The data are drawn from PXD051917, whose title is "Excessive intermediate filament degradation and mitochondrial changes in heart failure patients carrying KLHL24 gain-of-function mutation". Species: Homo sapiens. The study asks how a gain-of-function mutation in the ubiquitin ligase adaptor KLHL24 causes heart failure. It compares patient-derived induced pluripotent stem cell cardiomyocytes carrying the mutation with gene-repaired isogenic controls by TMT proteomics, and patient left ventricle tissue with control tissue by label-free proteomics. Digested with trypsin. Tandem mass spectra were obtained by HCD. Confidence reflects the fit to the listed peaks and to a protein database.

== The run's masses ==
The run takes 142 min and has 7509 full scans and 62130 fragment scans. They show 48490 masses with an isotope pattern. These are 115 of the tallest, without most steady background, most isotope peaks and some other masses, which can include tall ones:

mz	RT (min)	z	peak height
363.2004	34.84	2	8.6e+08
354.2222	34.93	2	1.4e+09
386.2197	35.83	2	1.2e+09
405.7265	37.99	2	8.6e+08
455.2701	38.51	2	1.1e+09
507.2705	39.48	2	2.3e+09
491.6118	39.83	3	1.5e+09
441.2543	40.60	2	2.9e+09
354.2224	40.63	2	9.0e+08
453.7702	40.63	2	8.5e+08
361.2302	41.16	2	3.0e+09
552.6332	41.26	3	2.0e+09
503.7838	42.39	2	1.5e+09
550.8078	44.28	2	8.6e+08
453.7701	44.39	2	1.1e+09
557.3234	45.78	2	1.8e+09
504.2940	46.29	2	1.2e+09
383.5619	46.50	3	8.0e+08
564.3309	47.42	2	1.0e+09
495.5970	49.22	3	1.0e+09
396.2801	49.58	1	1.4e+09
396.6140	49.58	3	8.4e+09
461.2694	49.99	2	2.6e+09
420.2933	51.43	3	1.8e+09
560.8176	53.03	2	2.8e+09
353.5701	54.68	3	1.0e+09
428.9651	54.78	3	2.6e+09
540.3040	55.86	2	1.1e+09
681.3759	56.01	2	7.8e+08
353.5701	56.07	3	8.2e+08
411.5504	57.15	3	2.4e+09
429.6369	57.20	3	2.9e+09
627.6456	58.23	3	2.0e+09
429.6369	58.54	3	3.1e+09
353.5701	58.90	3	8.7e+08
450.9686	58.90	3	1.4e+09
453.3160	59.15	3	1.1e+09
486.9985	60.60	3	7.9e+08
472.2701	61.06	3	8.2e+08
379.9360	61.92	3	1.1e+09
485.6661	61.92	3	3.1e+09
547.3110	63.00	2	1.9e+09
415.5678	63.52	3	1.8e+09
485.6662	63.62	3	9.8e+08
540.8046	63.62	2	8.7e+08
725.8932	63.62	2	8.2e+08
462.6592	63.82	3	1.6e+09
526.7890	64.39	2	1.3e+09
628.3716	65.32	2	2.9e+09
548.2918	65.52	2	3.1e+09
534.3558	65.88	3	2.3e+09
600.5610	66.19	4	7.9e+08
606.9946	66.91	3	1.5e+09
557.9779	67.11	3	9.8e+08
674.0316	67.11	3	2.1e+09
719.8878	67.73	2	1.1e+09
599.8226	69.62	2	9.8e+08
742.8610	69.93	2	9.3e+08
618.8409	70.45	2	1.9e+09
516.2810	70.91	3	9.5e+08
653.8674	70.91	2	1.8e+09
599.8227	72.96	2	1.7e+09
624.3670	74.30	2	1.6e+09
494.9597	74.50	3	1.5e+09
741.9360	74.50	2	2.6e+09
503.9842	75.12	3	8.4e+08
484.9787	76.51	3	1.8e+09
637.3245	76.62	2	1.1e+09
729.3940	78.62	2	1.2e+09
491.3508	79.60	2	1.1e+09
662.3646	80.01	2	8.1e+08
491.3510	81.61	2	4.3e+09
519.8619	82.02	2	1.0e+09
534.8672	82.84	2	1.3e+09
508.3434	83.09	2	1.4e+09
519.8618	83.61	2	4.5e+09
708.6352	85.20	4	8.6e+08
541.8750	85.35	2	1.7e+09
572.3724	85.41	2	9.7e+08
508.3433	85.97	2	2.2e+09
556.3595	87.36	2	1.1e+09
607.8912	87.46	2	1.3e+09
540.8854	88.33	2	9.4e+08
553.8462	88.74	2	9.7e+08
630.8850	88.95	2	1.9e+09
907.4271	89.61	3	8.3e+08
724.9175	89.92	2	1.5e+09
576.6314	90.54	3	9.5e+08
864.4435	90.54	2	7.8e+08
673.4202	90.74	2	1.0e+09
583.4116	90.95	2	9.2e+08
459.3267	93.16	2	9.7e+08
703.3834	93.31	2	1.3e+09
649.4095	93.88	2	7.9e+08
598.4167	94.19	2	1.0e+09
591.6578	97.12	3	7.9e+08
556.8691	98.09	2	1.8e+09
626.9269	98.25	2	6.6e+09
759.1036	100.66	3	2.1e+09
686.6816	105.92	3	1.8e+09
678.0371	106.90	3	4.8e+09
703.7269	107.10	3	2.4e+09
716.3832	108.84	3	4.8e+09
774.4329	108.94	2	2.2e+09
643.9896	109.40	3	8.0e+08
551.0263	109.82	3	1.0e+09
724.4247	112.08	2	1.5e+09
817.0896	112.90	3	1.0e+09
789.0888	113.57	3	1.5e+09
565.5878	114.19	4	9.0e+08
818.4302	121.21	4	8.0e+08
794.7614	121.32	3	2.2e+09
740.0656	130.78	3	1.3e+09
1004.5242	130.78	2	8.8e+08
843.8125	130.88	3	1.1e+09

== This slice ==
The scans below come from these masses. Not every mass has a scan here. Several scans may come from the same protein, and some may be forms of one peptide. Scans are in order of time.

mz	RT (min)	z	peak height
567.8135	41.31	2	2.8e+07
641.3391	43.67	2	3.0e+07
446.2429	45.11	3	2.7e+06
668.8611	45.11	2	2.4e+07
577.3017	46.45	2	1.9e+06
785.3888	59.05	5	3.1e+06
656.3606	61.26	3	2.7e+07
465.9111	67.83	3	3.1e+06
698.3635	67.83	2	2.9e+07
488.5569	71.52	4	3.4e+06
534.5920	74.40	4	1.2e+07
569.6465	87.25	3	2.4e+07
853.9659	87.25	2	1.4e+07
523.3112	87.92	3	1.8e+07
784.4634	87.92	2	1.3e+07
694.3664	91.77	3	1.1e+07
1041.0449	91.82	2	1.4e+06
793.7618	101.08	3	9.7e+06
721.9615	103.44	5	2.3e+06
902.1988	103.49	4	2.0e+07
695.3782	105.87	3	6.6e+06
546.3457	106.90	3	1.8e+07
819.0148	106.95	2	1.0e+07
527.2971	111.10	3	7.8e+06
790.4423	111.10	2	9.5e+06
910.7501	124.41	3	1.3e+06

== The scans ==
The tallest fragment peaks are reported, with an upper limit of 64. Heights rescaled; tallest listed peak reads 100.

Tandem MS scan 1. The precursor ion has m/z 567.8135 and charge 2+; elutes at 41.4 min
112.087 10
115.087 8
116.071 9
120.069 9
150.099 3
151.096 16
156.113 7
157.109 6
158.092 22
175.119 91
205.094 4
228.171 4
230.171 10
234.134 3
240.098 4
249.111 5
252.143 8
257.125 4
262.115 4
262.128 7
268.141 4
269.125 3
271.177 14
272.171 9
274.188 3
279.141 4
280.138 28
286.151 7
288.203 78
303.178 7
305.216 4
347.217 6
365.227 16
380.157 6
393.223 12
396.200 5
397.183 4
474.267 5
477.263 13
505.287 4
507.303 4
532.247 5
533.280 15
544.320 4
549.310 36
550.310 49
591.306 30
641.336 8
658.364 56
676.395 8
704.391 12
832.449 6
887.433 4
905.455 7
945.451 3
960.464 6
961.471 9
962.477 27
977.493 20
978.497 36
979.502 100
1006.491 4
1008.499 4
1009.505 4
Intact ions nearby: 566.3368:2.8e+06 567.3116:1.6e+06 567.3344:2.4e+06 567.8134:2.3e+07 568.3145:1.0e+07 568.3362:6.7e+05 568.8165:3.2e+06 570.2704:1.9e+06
Fragment assignments: 175.12 is y1 +R; 303.18 is y2 +Q; 544.32 is y4 +LQ; 658.36 is y5 +N; 477.26 is b2 +[+304.2071]-GD; 591.31 is b3 +N; 704.39 is b4 +L; 832.45 is b5 +Q; 157.11 is y1-H2O; 158.09 is y1-NH3; 286.15 is y2-NH3; 641.34 is y5-NH3; 676.40 is a4; 112.09 is immonium R-NH3; 305.22 is whole tag
ID: [+304.2071]-GDNLQQR
Confidence: 99%

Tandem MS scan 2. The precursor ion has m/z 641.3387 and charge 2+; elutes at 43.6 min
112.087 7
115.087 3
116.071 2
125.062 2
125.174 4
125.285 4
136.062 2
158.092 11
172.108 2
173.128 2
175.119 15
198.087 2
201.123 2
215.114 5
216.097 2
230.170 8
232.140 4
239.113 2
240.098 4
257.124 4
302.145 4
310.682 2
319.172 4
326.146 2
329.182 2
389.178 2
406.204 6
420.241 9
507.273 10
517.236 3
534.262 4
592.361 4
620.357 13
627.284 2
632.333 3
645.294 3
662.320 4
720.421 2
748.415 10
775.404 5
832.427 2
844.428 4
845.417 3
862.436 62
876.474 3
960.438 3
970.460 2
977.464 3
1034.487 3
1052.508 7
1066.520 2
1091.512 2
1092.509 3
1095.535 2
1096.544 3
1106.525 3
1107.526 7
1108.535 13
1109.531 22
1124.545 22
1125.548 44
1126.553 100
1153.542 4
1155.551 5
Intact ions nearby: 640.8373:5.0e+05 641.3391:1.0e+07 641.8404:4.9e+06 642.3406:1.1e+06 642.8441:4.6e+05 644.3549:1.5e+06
Fragment assignments: 175.12 is y1 +R; 232.14 is y2 +G; 319.17 is y3 +S; 406.20 is y4 +S; 534.26 is y5 +Q; 662.32 is y6 +Q; 775.40 is y7 +L; 862.44 is y8 +S; 420.24 is b1 +[+304.2071]-D; 507.27 is b2 +S; 620.36 is b3 +L; 748.42 is b4 +Q; 876.47 is b5 +Q; 158.09 is y1-NH3; 215.11 is y2-NH3; 302.15 is y3-NH3; 389.18 is y4-NH3; 517.24 is y5-NH3; 645.29 is y6-NH3; 844.43 is y8-H2O; 845.42 is y8-NH3; 592.36 is a3; 720.42 is a4; 632.33 is parent-H2O²⁺; 329.18 is int(SLQ); 112.09 is immonium R-NH3
ID: [+304.2071]-DSLQQSSGR
Confidence: 99%

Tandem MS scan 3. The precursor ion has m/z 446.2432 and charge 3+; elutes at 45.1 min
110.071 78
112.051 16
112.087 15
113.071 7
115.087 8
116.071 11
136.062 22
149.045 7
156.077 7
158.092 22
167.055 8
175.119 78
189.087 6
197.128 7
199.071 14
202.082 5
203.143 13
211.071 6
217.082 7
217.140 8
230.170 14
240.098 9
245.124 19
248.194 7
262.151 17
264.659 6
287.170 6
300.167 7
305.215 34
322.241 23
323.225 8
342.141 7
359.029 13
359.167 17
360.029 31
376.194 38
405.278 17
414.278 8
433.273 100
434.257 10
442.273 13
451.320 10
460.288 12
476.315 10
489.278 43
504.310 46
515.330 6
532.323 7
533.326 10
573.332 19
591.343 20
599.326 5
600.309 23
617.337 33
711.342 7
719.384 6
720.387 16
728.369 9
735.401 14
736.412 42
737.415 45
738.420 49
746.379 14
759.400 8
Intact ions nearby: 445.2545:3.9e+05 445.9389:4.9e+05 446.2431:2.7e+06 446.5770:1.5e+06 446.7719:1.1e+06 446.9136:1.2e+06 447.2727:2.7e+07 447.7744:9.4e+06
Fragment assignments: 175.12 is y1 +R; 262.15 is y2 +S; 376.19 is y3 +N; 489.28 is y4 +L; 617.34 is y5 +Q; 746.38 is y6 +E; 433.27 is b1 +[+304.2071]-Q; 504.31 is b2 +A; 591.34 is b3 +S; 720.39 is b4 +E; 158.09 is y1-NH3; 245.12 is y2-NH3; 359.17 is y3-NH3; 599.33 is y5-H2O; 600.31 is y5-NH3; 300.17 is y5-H2O²⁺; 728.37 is y6-H2O; 573.33 is b3-H2O; 405.28 is a1; 476.32 is a2; 189.09 is int(SE-CO); 199.07 is int(SE-H2O); 202.08 is int(NS); 217.08 is int(SE); 112.09 is immonium R-NH3; 305.22 is whole tag
ID: [+304.2071]-QASEQLNSR
Confidence: 99%

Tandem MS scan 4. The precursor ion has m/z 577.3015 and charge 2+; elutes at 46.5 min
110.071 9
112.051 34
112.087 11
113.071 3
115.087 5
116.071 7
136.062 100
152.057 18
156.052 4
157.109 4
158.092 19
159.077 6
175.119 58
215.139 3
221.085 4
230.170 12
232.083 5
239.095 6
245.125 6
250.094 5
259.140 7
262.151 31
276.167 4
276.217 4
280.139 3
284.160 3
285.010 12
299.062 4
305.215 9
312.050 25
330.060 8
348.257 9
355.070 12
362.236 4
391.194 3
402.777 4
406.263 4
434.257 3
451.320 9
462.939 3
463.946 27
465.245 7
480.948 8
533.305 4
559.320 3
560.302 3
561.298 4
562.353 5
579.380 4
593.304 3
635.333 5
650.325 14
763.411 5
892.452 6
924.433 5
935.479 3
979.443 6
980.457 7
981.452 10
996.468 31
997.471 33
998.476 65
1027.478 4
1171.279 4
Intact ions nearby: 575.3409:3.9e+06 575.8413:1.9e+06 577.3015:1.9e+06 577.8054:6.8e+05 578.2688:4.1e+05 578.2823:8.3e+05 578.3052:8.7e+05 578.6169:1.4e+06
Fragment assignments: 175.12 is y1 +R; 262.15 is y2 +S; 391.19 is y3 +E; 561.30 is y5 +GL; 465.25 is b1 +[+304.2071]-C[+57.0215]; 593.30 is b2 +Q; 650.33 is b3 +G; 763.41 is b4 +L; 892.45 is b5 +E; 157.11 is y1-H2O; 158.09 is y1-NH3; 245.13 is y2-NH3; 112.09 is immonium R-NH3; 305.22 is whole tag
ID: [+304.2071]-C[+57.0215]QGLESR
Confidence: 99%

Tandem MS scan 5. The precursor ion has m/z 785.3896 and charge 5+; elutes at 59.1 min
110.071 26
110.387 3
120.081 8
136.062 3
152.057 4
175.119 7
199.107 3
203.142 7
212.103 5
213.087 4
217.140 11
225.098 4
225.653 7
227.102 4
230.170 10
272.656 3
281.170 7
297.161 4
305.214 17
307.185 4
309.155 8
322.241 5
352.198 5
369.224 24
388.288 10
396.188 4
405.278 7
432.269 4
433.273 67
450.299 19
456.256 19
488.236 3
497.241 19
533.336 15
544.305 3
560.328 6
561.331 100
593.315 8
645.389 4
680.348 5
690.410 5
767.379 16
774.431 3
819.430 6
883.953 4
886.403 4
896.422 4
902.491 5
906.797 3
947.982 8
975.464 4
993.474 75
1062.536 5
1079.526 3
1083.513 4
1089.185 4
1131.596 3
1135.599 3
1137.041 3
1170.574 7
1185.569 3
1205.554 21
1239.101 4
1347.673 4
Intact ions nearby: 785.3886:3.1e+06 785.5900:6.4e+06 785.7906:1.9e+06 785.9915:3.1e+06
Fragment assignments: 175.12 is y1 +R; 369.22 is y3 +PP; 456.26 is y4 +S; 593.32 is y5 +H; 297.16 is y5²⁺; 680.35 is y6 +S; 767.38 is y7 +S; 896.42 is y8 +E; 993.47 is y9 +P; 497.24 is y9²⁺; 1205.55 is y11 +PD; 819.43 is y12²⁺ +K[+304.2071]; 883.95 is y13²⁺ +E; 947.98 is y15²⁺ +GA; 1062.54 is y17²⁺ +TQ; 1170.57 is y19²⁺ +SE; 1239.10 is y20²⁺ +H; 1089.19 is y27³⁺; 433.27 is b1 +[+304.2071]-Q; 561.33 is b2 +Q; 906.80 is b19³⁺; 1185.57 is b27³⁺; 352.20 is y3-NH3; 975.46 is y9-H2O; 488.24 is y9-H2O²⁺; 544.31 is b2-NH3; 405.28 is a1; 533.34 is a2; 199.11 is int(PE-CO); 212.10 is int(PN); 213.09 is int(PD); 225.10 is int(HS); 227.10 is int(PE); 309.16 is int(PPN); 396.19 is int(PPNS); 645.39 is int(K[+304.2071]PD); 690.41 is int(GAEK[+304.2071]); 774.43 is int(EK[+304.2071]PD); 110.07 is immonium H; 120.08 is immonium F; 305.21 is whole tag
ID: [+304.2071]-QQPPNSFSQQHSETQGAEK[+304.2071]PDPESSHSPPR
Confidence: 99%

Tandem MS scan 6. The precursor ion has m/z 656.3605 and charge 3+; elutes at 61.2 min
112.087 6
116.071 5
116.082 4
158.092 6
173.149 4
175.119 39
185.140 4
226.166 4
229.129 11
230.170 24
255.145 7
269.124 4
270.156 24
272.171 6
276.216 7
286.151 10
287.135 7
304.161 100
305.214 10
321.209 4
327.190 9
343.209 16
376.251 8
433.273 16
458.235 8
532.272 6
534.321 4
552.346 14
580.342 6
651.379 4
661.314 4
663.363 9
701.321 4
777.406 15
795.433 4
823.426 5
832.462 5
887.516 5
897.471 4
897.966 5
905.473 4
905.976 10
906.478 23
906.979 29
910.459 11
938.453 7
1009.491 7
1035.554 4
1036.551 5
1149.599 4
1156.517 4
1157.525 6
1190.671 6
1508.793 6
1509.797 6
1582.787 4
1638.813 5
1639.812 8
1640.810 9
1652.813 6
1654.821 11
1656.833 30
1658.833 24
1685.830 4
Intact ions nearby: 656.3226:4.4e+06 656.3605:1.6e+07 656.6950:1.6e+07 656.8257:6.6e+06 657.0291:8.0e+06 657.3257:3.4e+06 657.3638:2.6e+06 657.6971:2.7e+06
Fragment assignments: 175.12 is y1 +R; 304.16 is y2 +E; 532.27 is y4 +LD; 661.31 is y5 +E; 1190.67 is y7 +PK[+304.2071]; 433.27 is b1 +[+304.2071]-Q; 534.32 is b2 +T; 663.36 is b3 +E; 777.41 is b4 +N; 832.46 is b9²⁺; 158.09 is y1-NH3; 286.15 is y2-H2O; 287.14 is y2-NH3; 887.52 is int(PK[+304.2071]ELD); 112.09 is immonium R-NH3; 305.21 is whole tag
ID: [+304.2071]-QTENPK[+304.2071]ELDER
Confidence: 99%

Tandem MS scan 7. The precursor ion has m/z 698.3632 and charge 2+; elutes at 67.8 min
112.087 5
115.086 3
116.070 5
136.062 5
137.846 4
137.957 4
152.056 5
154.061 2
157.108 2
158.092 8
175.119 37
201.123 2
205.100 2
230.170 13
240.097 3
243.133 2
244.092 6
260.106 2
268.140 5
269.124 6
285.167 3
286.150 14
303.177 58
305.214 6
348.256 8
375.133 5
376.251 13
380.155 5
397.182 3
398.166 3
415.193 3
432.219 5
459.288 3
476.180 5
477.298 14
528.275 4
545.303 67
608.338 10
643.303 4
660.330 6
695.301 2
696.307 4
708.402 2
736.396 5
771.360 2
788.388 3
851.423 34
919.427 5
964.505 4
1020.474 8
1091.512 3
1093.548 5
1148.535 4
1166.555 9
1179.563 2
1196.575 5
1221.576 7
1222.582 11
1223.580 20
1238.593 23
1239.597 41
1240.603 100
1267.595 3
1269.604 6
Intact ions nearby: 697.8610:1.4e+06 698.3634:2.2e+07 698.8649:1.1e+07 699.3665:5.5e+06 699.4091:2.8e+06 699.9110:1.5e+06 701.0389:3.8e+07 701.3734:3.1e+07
Fragment assignments: 175.12 is y1 +R; 303.18 is y2 +Q; 432.22 is y3 +E; 545.30 is y4 +L; 660.33 is y5 +D; 788.39 is y6 +Q; 919.43 is y7 +M; 1020.47 is y8 +T; 376.25 is b1 +[+304.2071]-A; 477.30 is b2 +T; 608.34 is b3 +M; 736.40 is b4 +Q; 851.42 is b5 +D; 964.51 is b6 +L; 1093.55 is b7 +E; 157.11 is y1-H2O; 158.09 is y1-NH3; 285.17 is y2-H2O; 286.15 is y2-NH3; 415.19 is y3-NH3; 528.28 is y4-NH3; 643.30 is y5-NH3; 771.36 is y6-NH3; 459.29 is b2-H2O; 348.26 is a1; 708.40 is a4; 243.13 is int(LE); 244.09 is int(QD); 260.11 is int(MQ); 375.13 is int(MQD); 476.18 is int(TMQD); 112.09 is immonium R-NH3; 305.21 is whole tag
ID: [+304.2071]-ATMQDLEQR
Confidence: 99%

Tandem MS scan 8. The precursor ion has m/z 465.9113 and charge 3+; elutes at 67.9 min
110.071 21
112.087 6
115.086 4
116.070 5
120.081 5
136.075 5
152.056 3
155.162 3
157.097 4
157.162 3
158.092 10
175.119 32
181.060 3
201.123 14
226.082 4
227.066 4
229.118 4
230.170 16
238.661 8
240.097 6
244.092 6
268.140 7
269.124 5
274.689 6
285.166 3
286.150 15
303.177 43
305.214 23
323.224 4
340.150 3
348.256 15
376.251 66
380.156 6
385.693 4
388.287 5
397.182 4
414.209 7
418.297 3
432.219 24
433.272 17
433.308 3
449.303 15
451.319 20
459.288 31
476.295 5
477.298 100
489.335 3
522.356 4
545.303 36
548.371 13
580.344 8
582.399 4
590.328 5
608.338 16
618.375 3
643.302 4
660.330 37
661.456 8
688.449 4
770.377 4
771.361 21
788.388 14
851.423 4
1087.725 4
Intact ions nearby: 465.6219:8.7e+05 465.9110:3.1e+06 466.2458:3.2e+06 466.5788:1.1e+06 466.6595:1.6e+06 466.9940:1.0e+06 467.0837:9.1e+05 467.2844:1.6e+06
The same neutral mass as scan 7, at another charge and at about the same time. Recurring here: scan 7's b3, b5, y1, y2, y3, y4, y5 and y6.
Fragment assignments: 175.12 is y1 +R; 303.18 is y2 +Q; 432.22 is y3 +E; 545.30 is y4 +L; 660.33 is y5 +D; 788.39 is y6 +Q; 376.25 is b1 +[+304.2071]-A; 477.30 is b2 +T; 608.34 is b3 +M; 851.42 is b5 +QD; 158.09 is y1-NH3; 285.17 is y2-H2O; 286.15 is y2-NH3; 414.21 is y3-H2O; 643.30 is y5-NH3; 770.38 is y6-H2O; 771.36 is y6-NH3; 385.69 is y6-H2O²⁺; 459.29 is b2-H2O; 590.33 is b3-H2O; 348.26 is a1; 449.30 is a2; 580.34 is a3; 201.12 is int(DL-CO); 229.12 is int(DL); 244.09 is int(QD); 112.09 is immonium R-NH3; 305.21 is whole tag
ID: [+304.2071]-ATMQDLEQR
Confidence: 99%

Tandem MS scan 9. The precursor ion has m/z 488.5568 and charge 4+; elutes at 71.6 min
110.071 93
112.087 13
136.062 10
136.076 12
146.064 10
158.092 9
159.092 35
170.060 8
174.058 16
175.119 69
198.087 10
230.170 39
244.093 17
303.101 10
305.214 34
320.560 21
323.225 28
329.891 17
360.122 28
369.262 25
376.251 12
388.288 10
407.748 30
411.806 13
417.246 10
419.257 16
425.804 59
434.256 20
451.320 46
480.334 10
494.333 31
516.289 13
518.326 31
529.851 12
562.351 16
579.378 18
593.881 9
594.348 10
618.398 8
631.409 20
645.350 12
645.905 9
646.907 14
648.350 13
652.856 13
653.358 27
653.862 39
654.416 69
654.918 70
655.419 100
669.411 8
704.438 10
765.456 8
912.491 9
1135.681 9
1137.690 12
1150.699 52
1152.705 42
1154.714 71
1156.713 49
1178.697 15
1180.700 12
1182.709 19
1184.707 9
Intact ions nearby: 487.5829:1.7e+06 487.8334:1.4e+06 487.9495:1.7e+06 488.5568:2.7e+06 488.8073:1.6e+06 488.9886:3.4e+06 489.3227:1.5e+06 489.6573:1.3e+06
Fragment assignments: 451.32 is y1 +K[+304.2071]; 579.38 is y2 +Q; 765.46 is y3 +W; 369.26 is b1²⁺ +[+304.2071]-K[+304.2071]; 425.80 is b2²⁺ +I; 494.33 is b3²⁺ +H; 329.89 is b3³⁺; 529.85 is b4²⁺ +A; 593.88 is b5²⁺ +Q; 562.35 is y2-NH3; 110.07 is immonium H; 159.09 is immonium W; 305.21 is whole tag
ID: [+304.2071]-K[+304.2071]IHAQWQK[+304.2071]
Confidence: 99%

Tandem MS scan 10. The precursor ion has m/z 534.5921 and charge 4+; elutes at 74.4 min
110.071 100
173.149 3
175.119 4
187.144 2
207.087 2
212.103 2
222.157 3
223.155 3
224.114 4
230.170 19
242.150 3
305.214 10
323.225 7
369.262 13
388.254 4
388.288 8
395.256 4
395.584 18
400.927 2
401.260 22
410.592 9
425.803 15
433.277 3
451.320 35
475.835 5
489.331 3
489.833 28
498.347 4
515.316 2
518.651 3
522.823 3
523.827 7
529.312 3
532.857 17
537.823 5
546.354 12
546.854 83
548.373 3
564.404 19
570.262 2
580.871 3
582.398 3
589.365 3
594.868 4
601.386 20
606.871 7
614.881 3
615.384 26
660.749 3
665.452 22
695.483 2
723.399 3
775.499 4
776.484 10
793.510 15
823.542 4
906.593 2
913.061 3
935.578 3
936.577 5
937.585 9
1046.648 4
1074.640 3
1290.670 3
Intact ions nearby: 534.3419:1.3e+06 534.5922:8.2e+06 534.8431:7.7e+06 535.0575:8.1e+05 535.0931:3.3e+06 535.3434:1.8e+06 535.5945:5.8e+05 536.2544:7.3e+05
Fragment assignments: 451.32 is y1 +K[+304.2071]; 564.40 is y2 +L; 665.45 is y3 +T; 793.51 is y4 +Q; 906.59 is y5 +I; 369.26 is b1²⁺ +[+304.2071]-K[+304.2071]; 425.80 is b2²⁺ +I; 489.83 is b3²⁺ +Q; 546.85 is b4²⁺ +N; 615.38 is b5²⁺ +H; 410.59 is b5³⁺; 775.50 is y4-H2O; 776.48 is y4-NH3; 388.25 is y4-H2O²⁺; 606.87 is b5-NH3²⁺; 242.15 is int(IQ); 110.07 is immonium H; 305.21 is whole tag
ID: [+304.2071]-K[+304.2071]IQNHIQTLK[+304.2071]
Confidence: 99%

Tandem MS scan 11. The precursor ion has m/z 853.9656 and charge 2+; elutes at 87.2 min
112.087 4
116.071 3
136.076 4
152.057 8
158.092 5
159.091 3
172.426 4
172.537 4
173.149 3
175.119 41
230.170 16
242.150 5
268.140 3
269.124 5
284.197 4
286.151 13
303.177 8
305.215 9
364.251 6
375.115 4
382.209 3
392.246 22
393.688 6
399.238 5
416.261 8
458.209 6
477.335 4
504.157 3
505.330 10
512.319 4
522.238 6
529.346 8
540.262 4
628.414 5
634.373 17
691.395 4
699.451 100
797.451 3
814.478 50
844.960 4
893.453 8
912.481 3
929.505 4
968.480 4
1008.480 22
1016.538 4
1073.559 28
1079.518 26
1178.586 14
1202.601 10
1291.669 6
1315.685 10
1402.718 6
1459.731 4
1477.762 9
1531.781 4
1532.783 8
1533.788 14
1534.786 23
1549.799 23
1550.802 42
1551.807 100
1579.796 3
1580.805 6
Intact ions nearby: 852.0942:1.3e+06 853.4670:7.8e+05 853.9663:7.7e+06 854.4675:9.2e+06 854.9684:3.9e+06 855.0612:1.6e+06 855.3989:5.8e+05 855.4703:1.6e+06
Fragment assignments: 175.12 is y1 +R; 303.18 is y2 +Q; 416.26 is y3 +L; 529.35 is y4 +L; 628.41 is y5 +V; 699.45 is y6 +A; 814.48 is y7 +D; 929.51 is y8 +D; 1016.54 is y9 +S; 1073.56 is y10 +G; 1202.60 is y11 +E; 1315.69 is y12 +L; 392.25 is b1 +[+304.2071]-S; 505.33 is b2 +L; 634.37 is b3 +E; 691.40 is b4 +G; 893.45 is b6 +SD; 1008.48 is b7 +D; 1079.52 is b8 +A; 1178.59 is b9 +V; 1291.67 is b10 +L; 158.09 is y1-NH3; 286.15 is y2-NH3; 399.24 is y3-NH3; 512.32 is y4-NH3; 797.45 is y7-NH3; 912.48 is y8-NH3; 364.25 is a1; 477.34 is a2; 844.96 is parent-H2O²⁺; 242.15 is int(LQ); 284.20 is int(AVL); 375.12 is int(GSDD); 112.09 is immonium R-NH3; 305.22 is whole tag
ID: [+304.2071]-SLEGSDDAVLLQR
Confidence: 99%

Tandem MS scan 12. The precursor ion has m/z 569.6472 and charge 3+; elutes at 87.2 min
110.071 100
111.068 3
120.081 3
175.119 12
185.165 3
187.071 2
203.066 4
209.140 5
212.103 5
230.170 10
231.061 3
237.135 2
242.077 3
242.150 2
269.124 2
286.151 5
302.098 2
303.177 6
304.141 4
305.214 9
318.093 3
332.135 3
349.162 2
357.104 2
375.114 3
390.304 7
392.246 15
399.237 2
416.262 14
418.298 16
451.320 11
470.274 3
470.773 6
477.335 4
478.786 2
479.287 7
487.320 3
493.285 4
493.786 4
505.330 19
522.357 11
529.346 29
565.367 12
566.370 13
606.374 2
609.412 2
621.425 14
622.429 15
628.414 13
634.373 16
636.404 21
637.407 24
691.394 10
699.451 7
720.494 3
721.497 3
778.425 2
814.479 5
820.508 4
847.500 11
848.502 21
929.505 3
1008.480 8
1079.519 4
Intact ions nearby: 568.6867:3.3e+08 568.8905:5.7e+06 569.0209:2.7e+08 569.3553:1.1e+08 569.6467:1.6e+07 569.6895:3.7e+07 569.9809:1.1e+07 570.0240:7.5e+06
Same neutral mass as scan 11, in a different charge state and at about the same time. Recurring here: scan 11's y1, y2, y3, y4, y5, y6, y7 and y8.
Fragment assignments: 175.12 is y1 +R; 303.18 is y2 +Q; 416.26 is y3 +L; 529.35 is y4 +L; 628.41 is y5 +V; 699.45 is y6 +A; 814.48 is y7 +D; 929.51 is y8 +D; 392.25 is b1 +[+304.2071]-S; 505.33 is b2 +L; 634.37 is b3 +E; 691.39 is b4 +G; 778.43 is b5 +S; 1008.48 is b7 +DD; 1079.52 is b8 +A; 286.15 is y2-NH3; 399.24 is y3-NH3; 487.32 is b2-H2O; 477.34 is a2; 606.37 is a3; 302.10 is int(DDA); 318.09 is int(SDD); 375.11 is int(GSDD); 305.21 is whole tag
ID: [+304.2071]-SLEGSDDAVLLQR
Confidence: 99%
Another precursor seems to contribute: [+304.2071]-IFAPNHVVAK[+304.2071], 3+, precursor 568.69. Ions: 451.32 is y1; 522.36 is y2; 565.37 is b2; 621.43 is y3; 636.40 is b3; 720.49 is y4; 847.50 is b5

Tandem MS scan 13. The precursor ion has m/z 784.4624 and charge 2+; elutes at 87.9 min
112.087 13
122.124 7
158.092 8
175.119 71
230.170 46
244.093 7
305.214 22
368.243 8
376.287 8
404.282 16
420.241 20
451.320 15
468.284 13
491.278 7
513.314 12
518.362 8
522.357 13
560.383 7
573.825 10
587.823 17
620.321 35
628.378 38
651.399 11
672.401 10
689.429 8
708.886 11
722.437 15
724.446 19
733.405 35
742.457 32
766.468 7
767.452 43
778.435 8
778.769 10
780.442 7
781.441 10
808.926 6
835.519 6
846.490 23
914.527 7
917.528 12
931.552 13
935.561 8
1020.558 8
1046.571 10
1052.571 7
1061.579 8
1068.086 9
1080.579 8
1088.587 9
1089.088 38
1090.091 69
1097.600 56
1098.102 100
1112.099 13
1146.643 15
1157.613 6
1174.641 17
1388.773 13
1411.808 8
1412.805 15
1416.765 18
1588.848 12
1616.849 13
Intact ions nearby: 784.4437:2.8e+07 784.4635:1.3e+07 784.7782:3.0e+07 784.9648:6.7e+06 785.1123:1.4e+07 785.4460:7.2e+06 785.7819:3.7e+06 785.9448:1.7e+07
Fragment assignments: 451.32 is y1 +K[+304.2071]; 522.36 is y2 +A; 651.40 is y3 +E; 722.44 is y4 +A; 835.52 is y5 +I; 420.24 is b1 +[+304.2071]-D; 491.28 is b2 +A; 620.32 is b3 +E; 733.41 is b4 +L; 846.49 is b5 +I; 917.53 is b6 +A; 1046.57 is b7 +E; 305.21 is whole tag
ID: [+304.2071]-DAELIAEAK[+304.2071]
Confidence: 99%

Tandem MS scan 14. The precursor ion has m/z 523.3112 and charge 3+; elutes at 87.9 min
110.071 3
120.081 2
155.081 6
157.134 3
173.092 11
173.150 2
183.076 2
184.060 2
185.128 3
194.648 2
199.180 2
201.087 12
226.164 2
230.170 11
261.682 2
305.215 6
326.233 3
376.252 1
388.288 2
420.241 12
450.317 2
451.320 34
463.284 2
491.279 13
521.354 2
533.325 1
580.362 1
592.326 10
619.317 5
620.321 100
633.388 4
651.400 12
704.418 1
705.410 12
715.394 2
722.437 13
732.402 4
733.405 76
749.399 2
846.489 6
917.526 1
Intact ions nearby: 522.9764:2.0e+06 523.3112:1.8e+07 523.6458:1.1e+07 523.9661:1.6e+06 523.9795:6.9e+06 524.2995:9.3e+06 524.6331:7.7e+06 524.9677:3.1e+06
The same neutral mass as scan 13, in a different charge state and at about the same time. The peaks in common include that scan's b2, b3, b4, b5, b6, y1, y3 and y4.
Fragment assignments: 451.32 is y1 +K[+304.2071]; 226.16 is y1²⁺; 261.68 is y2²⁺ +A; 651.40 is y3 +E; 722.44 is y4 +A; 420.24 is b1 +[+304.2071]-D; 491.28 is b2 +A; 620.32 is b3 +E; 733.41 is b4 +L; 846.49 is b5 +I; 917.53 is b6 +A; 633.39 is y3-H2O; 705.41 is y4-NH3; 715.39 is b4-H2O; 463.28 is a2; 592.33 is a3; 157.13 is int(IA-CO); 173.09 is int(AE-CO); 183.08 is int(AE-H2O); 185.13 is int(IA); 201.09 is int(AE); 305.22 is whole tag
ID: [+304.2071]-DAELIAEAK[+304.2071]
Confidence: 99%

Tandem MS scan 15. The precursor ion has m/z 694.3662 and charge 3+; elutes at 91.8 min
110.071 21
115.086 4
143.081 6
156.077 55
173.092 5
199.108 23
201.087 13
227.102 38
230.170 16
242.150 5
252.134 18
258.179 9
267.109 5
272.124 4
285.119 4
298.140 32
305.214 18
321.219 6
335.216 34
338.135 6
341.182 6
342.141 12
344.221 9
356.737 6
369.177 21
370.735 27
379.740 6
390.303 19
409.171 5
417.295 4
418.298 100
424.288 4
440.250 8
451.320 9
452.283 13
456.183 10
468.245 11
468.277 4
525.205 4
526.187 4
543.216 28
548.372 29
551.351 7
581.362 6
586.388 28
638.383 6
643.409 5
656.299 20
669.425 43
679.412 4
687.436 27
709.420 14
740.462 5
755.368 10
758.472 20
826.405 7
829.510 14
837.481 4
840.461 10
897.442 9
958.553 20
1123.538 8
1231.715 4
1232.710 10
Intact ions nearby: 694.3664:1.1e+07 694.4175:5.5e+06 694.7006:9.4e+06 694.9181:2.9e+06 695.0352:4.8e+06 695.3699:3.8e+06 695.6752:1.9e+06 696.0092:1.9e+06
Fragment assignments: 156.08 is y1 +H; 285.12 is y2 +E; 342.14 is y3 +G; 456.18 is y4 +N; 543.22 is y5 +S; 656.30 is y6 +I; 755.37 is y7 +V; 826.41 is y8 +A; 897.44 is y9 +A; 1123.54 is y11 +PE; 418.30 is b1 +[+304.2071]-L; 586.39 is b3 +PA; 687.44 is b4 +T; 758.47 is b5 +A; 829.51 is b6 +A; 958.55 is b7 +E; 267.11 is y2-H2O; 525.21 is y5-H2O; 526.19 is y5-NH3; 669.43 is b4-H2O; 740.46 is b5-H2O; 390.30 is a1; 115.09 is int(AA-CO); 143.08 is int(AA); 173.09 is int(AT); 199.11 is int(EP-CO); 201.09 is int(AE); 227.10 is int(EP); 242.15 is int(AAV); 272.12 is int(AAE); 298.14 is int(AEP); 341.18 is int(PATA); 369.18 is int(AAEP); 468.25 is int(PEAAV); 110.07 is immonium H; 305.21 is whole tag
ID: [+304.2071]-LPATAAEPEAAVISNGEH
Confidence: 99%
Another precursor seems to contribute: [+304.2071]-FVSAMPK[+304.2071], 2+, precursor 694.42. Ions: 451.32 is y1; 548.37 is y2; 551.35 is b2; 638.38 is b3; 679.41 is y3; 709.42 is b4; 837.48 is y5; 840.46 is b5

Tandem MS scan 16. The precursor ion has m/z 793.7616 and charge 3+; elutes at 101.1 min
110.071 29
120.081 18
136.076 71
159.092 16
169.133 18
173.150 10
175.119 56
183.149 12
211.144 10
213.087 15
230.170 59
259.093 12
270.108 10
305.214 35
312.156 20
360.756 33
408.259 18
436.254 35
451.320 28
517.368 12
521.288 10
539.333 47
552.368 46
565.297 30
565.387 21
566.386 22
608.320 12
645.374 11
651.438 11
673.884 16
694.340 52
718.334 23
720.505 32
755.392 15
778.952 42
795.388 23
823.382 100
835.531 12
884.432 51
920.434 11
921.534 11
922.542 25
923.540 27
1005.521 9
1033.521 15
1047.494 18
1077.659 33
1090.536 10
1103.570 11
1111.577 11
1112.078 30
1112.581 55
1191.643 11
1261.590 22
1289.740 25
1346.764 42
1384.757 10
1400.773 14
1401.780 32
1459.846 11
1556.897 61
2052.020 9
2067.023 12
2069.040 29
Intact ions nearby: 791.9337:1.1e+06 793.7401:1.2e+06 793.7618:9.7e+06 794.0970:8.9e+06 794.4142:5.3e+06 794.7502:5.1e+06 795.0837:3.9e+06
Fragment assignments: 175.12 is y1 +R; 720.51 is y3 +LK[+304.2071]; 360.76 is y3²⁺; 835.53 is y4 +D; 1077.66 is y6 +LE; 539.33 is y6²⁺; 1289.74 is y8 +PD; 645.37 is y8²⁺; 1346.76 is y9 +G; 673.88 is y9²⁺; 1459.85 is y10 +L; 1556.90 is y11 +P; 778.95 is y11²⁺; 436.25 is b1 +[+304.2071]-M; 565.30 is b2 +E; 694.34 is b3 +E; 823.38 is b4 +E; 920.43 is b5 +P; 1033.52 is b6 +L; 1090.54 is b7 +G; 408.26 is a1; 795.39 is a4; 1005.52 is a6; 183.15 is int(PL-CO); 211.14 is int(PL); 213.09 is int(PD); 259.09 is int(EE); 270.11 is int(GPD); 305.21 is whole tag
ID: [+304.2071]-MEEEPLGPDLEDLK[+304.2071]R
Confidence: 99%
Another precursor seems to contribute: [+304.2071]-TDSFEYVDPVDGTVTK[+304.2071], 3+, precursor 794.42. Ions: 451.32 is y1; 521.29 is b2; 552.37 is y2; 608.32 is b3; 651.44 is y3; 755.39 is b4; 884.43 is b5; 1047.49 is b6; 1261.59 is b8

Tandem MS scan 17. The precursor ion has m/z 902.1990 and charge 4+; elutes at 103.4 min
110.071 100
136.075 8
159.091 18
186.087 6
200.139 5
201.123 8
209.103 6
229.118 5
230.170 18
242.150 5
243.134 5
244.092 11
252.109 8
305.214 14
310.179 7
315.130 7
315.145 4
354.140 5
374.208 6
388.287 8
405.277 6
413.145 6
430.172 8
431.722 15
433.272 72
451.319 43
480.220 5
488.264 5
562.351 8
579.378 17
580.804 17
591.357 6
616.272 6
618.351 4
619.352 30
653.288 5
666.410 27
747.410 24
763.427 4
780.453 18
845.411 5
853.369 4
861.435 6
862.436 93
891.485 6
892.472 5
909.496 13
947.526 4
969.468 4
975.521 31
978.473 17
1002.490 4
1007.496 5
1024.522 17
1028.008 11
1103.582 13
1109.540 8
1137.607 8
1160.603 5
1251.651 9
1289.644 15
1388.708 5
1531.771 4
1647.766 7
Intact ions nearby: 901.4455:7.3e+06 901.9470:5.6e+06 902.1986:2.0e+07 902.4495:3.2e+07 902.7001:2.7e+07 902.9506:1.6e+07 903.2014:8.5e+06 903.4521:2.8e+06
Fragment assignments: 451.32 is y1 +K[+304.2071]; 579.38 is y2 +Q; 666.41 is y3 +S; 780.45 is y4 +N; 909.50 is y5 +E; 1024.52 is y6 +D; 1137.61 is y7 +L; 1251.65 is y8 +N; 1388.71 is y9 +H; 1002.49 is y14²⁺; 433.27 is b1 +[+304.2071]-Q; 619.35 is b2 +W; 747.41 is b3 +Q; 862.44 is b4 +D; 975.52 is b5 +L; 1103.58 is b6 +Q; 1160.60 is b7 +G; 1289.64 is b8 +E; 1531.77 is b10 +IE; 978.47 is b14²⁺; 1028.01 is b15²⁺ +V; 1109.54 is b16²⁺ +Y; 562.35 is y2-NH3; 763.43 is y4-NH3; 891.49 is y5-H2O; 892.47 is y5-NH3; 1007.50 is y6-NH3; 845.41 is b4-NH3; 969.47 is b14-H2O²⁺; 405.28 is a1; 591.36 is a2; 947.53 is a5; 186.09 is int(QG); 201.12 is int(DL-CO); 209.10 is int(AH); 229.12 is int(DL); 242.15 is int(LQ); 243.13 is int(EI); 244.09 is int(QD); 252.11 is int(HN); 315.13 is int(QGE); 315.15 is int(WQ); 354.14 is int(HTD); 430.17 is int(WQD); 480.22 is int(HNLD); 110.07 is immonium H; 136.08 is immonium Y; 159.09 is immonium W; 305.21 is whole tag
ID: [+304.2071]-QWQDLQGEIEAHTDVYHNLDENSQK[+304.2071]
Confidence: 99%

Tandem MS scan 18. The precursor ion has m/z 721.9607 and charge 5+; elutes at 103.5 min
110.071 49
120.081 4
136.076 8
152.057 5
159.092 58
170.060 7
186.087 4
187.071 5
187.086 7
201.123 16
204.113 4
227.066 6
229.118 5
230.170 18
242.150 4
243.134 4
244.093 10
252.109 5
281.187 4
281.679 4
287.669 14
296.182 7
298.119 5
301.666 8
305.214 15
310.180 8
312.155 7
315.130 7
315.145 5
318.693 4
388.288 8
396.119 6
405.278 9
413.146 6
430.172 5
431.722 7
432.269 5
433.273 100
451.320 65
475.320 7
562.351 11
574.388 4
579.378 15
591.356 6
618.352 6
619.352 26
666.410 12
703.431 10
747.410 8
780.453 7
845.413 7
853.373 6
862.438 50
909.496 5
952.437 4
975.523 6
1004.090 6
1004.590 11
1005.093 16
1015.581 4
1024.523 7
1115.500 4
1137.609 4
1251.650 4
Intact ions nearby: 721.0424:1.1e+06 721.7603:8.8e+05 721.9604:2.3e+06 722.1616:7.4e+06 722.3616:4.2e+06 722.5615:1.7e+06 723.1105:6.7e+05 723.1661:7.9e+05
Same neutral mass as scan 17, at another charge and at about the same time. The peaks in common include that scan's y1, y2, y3, y4, y5, y6, y7 and y8.
Fragment assignments: 451.32 is y1 +K[+304.2071]; 579.38 is y2 +Q; 666.41 is y3 +S; 780.45 is y4 +N; 909.50 is y5 +E; 1024.52 is y6 +D; 1137.61 is y7 +L; 1251.65 is y8 +N; 433.27 is b1 +[+304.2071]-Q; 619.35 is b2 +W; 747.41 is b3 +Q; 862.44 is b4 +D; 975.52 is b5 +L; 562.35 is y2-NH3; 281.68 is y2-NH3²⁺; 845.41 is b4-NH3; 405.28 is a1; 591.36 is a2; 186.09 is int(QG); 187.07 is int(GE); 201.12 is int(DL-CO); 229.12 is int(DL); 242.15 is int(LQ); 243.13 is int(EI); 244.09 is int(QD); 252.11 is int(HN); 315.13 is int(QGE); 315.15 is int(WQ); 430.17 is int(WQD); 110.07 is immonium H; 136.08 is immonium Y; 159.09 is immonium W; 305.21 is whole tag
ID: [+304.2071]-QWQDLQGEIEAHTDVYHNLDENSQK[+304.2071]
Confidence: 99%

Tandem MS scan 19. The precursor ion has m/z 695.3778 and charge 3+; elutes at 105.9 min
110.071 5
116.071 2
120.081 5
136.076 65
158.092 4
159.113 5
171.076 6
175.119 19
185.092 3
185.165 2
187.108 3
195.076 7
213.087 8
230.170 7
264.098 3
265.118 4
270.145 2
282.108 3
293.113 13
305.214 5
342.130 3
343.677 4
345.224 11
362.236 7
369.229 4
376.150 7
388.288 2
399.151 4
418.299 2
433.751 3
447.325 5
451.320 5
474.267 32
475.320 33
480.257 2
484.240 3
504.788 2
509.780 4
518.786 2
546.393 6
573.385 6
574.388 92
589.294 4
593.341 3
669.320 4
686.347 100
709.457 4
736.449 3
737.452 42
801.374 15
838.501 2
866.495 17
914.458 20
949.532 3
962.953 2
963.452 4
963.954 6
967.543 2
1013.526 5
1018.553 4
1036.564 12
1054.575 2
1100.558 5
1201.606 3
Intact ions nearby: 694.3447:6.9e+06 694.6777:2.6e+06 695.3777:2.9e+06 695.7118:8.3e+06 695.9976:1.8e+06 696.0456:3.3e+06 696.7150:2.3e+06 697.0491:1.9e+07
Fragment assignments: none
ID: unknown

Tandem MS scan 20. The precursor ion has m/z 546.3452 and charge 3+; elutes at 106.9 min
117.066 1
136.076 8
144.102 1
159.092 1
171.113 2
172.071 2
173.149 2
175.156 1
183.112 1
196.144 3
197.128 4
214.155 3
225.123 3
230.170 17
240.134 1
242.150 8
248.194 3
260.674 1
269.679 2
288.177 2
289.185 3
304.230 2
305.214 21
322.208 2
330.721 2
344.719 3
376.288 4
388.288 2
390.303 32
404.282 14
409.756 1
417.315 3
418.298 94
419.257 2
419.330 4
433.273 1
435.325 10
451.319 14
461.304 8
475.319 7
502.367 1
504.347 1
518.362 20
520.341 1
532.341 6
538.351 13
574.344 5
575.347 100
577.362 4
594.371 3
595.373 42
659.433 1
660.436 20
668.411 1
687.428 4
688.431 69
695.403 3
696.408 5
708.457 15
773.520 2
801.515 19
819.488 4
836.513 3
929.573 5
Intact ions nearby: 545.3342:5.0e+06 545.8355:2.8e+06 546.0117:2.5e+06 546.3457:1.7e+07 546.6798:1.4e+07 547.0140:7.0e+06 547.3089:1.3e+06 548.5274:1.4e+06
Fragment assignments: 451.32 is y1 +K[+304.2071]; 538.35 is y2 +S; 269.68 is y2²⁺; 595.37 is y3 +G; 708.46 is y4 +L; 836.51 is y5 +Q; 404.28 is b1 +[+304.2071]-V; 461.30 is b2 +G; 575.35 is b3 +N; 688.43 is b4 +I; 801.52 is b5 +L; 929.57 is b6 +Q; 520.34 is y2-H2O; 260.67 is y2-H2O²⁺; 577.36 is y3-H2O; 289.19 is y3-H2O²⁺; 819.49 is y5-NH3; 409.76 is y5-H2O²⁺; 376.29 is a1; 660.44 is a4; 773.52 is a5; 171.11 is int(LG); 172.07 is int(GN); 214.16 is int(LQ-CO); 242.15 is int(LQ); 305.21 is whole tag
ID: [+304.2071]-VGNILQLGSK[+304.2071]
Confidence: 99%

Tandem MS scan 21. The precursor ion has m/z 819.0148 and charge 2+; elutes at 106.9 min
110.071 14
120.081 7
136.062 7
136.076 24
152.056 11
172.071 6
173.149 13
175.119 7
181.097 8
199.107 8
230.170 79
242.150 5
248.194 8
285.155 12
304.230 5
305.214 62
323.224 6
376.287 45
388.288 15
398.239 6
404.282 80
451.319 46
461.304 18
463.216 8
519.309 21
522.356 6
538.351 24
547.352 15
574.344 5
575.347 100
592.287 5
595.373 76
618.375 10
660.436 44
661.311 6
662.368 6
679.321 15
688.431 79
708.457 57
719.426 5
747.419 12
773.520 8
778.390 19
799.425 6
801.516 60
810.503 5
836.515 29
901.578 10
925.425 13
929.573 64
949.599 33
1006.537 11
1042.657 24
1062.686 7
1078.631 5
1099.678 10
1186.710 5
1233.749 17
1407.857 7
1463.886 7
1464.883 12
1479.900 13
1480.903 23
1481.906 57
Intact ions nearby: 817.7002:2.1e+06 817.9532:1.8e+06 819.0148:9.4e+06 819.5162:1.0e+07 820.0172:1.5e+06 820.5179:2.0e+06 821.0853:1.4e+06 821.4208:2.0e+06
Same neutral mass as scan 20, at another charge and at about the same time. The peaks in common include scan 20's b4, b5, b6, y1, y2, y3, y4 and y5.
Fragment assignments: 451.32 is y1 +K[+304.2071]; 538.35 is y2 +S; 595.37 is y3 +G; 708.46 is y4 +L; 836.52 is y5 +Q; 949.60 is y6 +L; 1062.69 is y7 +I; 1233.75 is y9 +GN; 404.28 is b1 +[+304.2071]-V; 461.30 is b2 +G; 575.35 is b3 +N; 688.43 is b4 +I; 801.52 is b5 +L; 929.57 is b6 +Q; 1042.66 is b7 +L; 1099.68 is b8 +G; 1186.71 is b9 +S; 376.29 is a1; 547.35 is a3; 660.44 is a4; 773.52 is a5; 901.58 is a6; 810.50 is parent-NH3²⁺; 172.07 is int(GN); 242.15 is int(LQ); 285.16 is int(GNI); 398.24 is int(GNIL); 305.21 is whole tag
ID: [+304.2071]-VGNILQLGSK[+304.2071]
Confidence: 99%
Another precursor seems to contribute: [+304.2071]-DGDSVM[+15.9949]VLPTIPEEEAK[+304.2071], 3+, precursor 818.77. Ions: 522.36 is y2; 592.29 is b3; 679.32 is b4; 778.39 is b5; 925.43 is b6; 1006.54 is y6

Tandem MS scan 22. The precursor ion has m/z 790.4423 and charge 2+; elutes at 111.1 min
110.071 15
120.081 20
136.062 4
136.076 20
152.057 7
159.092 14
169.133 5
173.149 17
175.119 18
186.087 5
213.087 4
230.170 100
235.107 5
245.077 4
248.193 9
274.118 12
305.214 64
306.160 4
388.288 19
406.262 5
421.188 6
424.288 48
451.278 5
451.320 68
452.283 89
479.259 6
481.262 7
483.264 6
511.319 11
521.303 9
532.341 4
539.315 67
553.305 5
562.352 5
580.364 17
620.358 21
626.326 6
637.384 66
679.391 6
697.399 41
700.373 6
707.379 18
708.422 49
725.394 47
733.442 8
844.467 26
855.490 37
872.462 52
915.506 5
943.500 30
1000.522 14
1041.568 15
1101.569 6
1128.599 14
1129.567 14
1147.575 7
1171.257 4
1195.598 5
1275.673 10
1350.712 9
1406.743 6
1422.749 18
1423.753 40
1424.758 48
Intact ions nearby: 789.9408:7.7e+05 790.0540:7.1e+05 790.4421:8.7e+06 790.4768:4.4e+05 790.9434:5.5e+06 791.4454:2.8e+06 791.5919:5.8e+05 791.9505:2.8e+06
Fragment assignments: 451.32 is y1 +K[+304.2071]; 580.36 is y2 +E; 637.38 is y3 +G; 708.42 is y4 +A; 855.49 is y5 +F; 1041.57 is y6 +W; 1128.60 is y7 +S; 452.28 is b1 +[+304.2071]-F; 539.32 is b2 +S; 725.39 is b3 +W; 872.46 is b4 +F; 943.50 is b5 +A; 1000.52 is b6 +G; 1129.57 is b7 +E; 562.35 is y2-H2O; 620.36 is y3-NH3; 521.30 is b2-H2O; 707.38 is b3-H2O; 424.29 is a1; 511.32 is a2; 697.40 is a3; 844.47 is a4; 915.51 is a5; 1101.57 is a7; 274.12 is int(SW); 421.19 is int(SWF); 120.08 is immonium F; 159.09 is immonium W; 305.21 is whole tag
ID: [+304.2071]-FSWFAGEK[+304.2071]
Confidence: 99%

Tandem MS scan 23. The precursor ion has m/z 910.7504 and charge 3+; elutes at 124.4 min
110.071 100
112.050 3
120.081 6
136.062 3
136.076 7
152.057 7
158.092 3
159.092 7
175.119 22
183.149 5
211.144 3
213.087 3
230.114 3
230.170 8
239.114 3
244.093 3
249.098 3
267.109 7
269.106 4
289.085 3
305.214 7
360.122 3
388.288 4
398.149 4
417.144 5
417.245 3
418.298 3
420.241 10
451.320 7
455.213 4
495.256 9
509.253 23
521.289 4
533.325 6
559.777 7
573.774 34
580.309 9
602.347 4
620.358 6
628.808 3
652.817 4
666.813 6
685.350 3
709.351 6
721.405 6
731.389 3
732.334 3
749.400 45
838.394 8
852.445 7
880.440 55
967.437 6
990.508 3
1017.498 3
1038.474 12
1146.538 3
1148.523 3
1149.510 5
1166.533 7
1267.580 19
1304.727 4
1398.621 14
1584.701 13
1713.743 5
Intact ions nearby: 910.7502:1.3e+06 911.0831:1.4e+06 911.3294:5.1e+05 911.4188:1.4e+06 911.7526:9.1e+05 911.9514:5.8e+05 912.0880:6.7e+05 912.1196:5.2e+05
Fragment assignments: 175.12 is y1 +R; 417.25 is y3 +LE; 580.31 is y4 +Y; 709.35 is y5 +E; 838.39 is y6 +E; 967.44 is y7 +E; 1038.47 is y8 +A; 1166.53 is y9 +Q; 1267.58 is y10 +T; 1398.62 is y11 +M; 1584.70 is y12 +W; 1713.74 is y13 +E; 420.24 is b1 +[+304.2071]-D; 533.33 is b2 +L; 620.36 is b3 +S; 749.40 is b4 +E; 880.44 is b5 +M; 1017.50 is b6 +H; 509.25 is b6²⁺; 1146.54 is b7 +E; 573.77 is b7²⁺; 666.81 is b8²⁺ +W; 732.33 is b9²⁺ +M; 158.09 is y1-NH3; 1148.52 is y9-H2O; 1149.51 is y9-NH3; 602.35 is b3-H2O; 731.39 is b4-H2O; 721.41 is a4; 852.45 is a5; 230.11 is int(TQ); 239.11 is int(HE-CO); 249.10 is int(HE-H2O); 267.11 is int(HE); 269.11 is int(MH); 398.15 is int(EMH); 110.07 is immonium H; 136.08 is immonium Y; 159.09 is immonium W; 305.21 is whole tag
ID: [+304.2071]-DLSEMHEWMTQAEEEYLER
Confidence: 99%

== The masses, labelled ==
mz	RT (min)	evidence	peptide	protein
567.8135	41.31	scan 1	[+304.2071]-GDNLQQR	DMD
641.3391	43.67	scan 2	[+304.2071]-DSLQQSSGR	DMD
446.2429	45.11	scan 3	[+304.2071]-QASEQLNSR	DMD
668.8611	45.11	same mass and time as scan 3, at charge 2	[+304.2071]-QASEQLNSR	DMD
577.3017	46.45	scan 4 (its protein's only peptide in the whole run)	[+304.2071]-C[+57.0215]QGLESR	PUS3 (rests on one peptide)
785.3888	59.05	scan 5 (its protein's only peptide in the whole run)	[+304.2071]-QQPPNSFSQQHSETQGAEK[+304.2071]PDPESSHSPPR	COQ9 (rests on one peptide)
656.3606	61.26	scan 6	[+304.2071]-QTENPK[+304.2071]ELDER	DMD
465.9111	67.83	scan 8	[+304.2071]-ATMQDLEQR	DMD
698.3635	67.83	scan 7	[+304.2071]-ATMQDLEQR	DMD
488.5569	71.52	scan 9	[+304.2071]-K[+304.2071]IHAQWQK[+304.2071]	HMGCS1
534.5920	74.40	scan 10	[+304.2071]-K[+304.2071]IQNHIQTLK[+304.2071]	DMD
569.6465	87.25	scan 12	[+304.2071]-SLEGSDDAVLLQR	DMD
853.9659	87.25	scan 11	[+304.2071]-SLEGSDDAVLLQR	DMD
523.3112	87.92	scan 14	[+304.2071]-DAELIAEAK[+304.2071]	DMD
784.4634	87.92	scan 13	[+304.2071]-DAELIAEAK[+304.2071]	DMD
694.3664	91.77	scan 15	[+304.2071]-LPATAAEPEAAVISNGEH	HMGCS1
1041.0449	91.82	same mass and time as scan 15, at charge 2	[+304.2071]-LPATAAEPEAAVISNGEH	HMGCS1
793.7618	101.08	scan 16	[+304.2071]-MEEEPLGPDLEDLK[+304.2071]R	DMD
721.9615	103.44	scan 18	[+304.2071]-QWQDLQGEIEAHTDVYHNLDENSQK[+304.2071]	DMD
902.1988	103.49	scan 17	[+304.2071]-QWQDLQGEIEAHTDVYHNLDENSQK[+304.2071]	DMD
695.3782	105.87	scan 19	no label	-
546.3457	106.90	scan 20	[+304.2071]-VGNILQLGSK[+304.2071]	DMD
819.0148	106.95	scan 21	[+304.2071]-VGNILQLGSK[+304.2071]	DMD
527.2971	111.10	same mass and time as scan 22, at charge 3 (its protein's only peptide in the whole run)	[+304.2071]-FSWFAGEK[+304.2071]	GSTM3 (rests on one peptide)
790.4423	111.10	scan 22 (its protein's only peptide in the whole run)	[+304.2071]-FSWFAGEK[+304.2071]	GSTM3 (rests on one peptide)
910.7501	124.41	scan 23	[+304.2071]-DLSEMHEWMTQAEEEYLER	DMD

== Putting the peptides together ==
- Scans 1, 2, 3, 6, 7, 8, 10, 11, 12, 13, 14, 16, 17, 18, 20, 21 and 23: 12 peptides of Dystrophin (DMD, P11532). These scans cover residues 396-405, 474-488, 803-811, 1052-1061, 1165-1183, 1534-1544, 1831-1837, 2043-2051, 2515-2523, 2737-2761, 2765-2777 and 3555-3563 of its 3685 residues.
- Scans 9 and 15: 2 peptides of Hydroxymethylglutaryl-CoA synthase, cytoplasmic (HMGCS1, Q01581). These scans cover residues 239-246 and 503-520 of its 520 residues.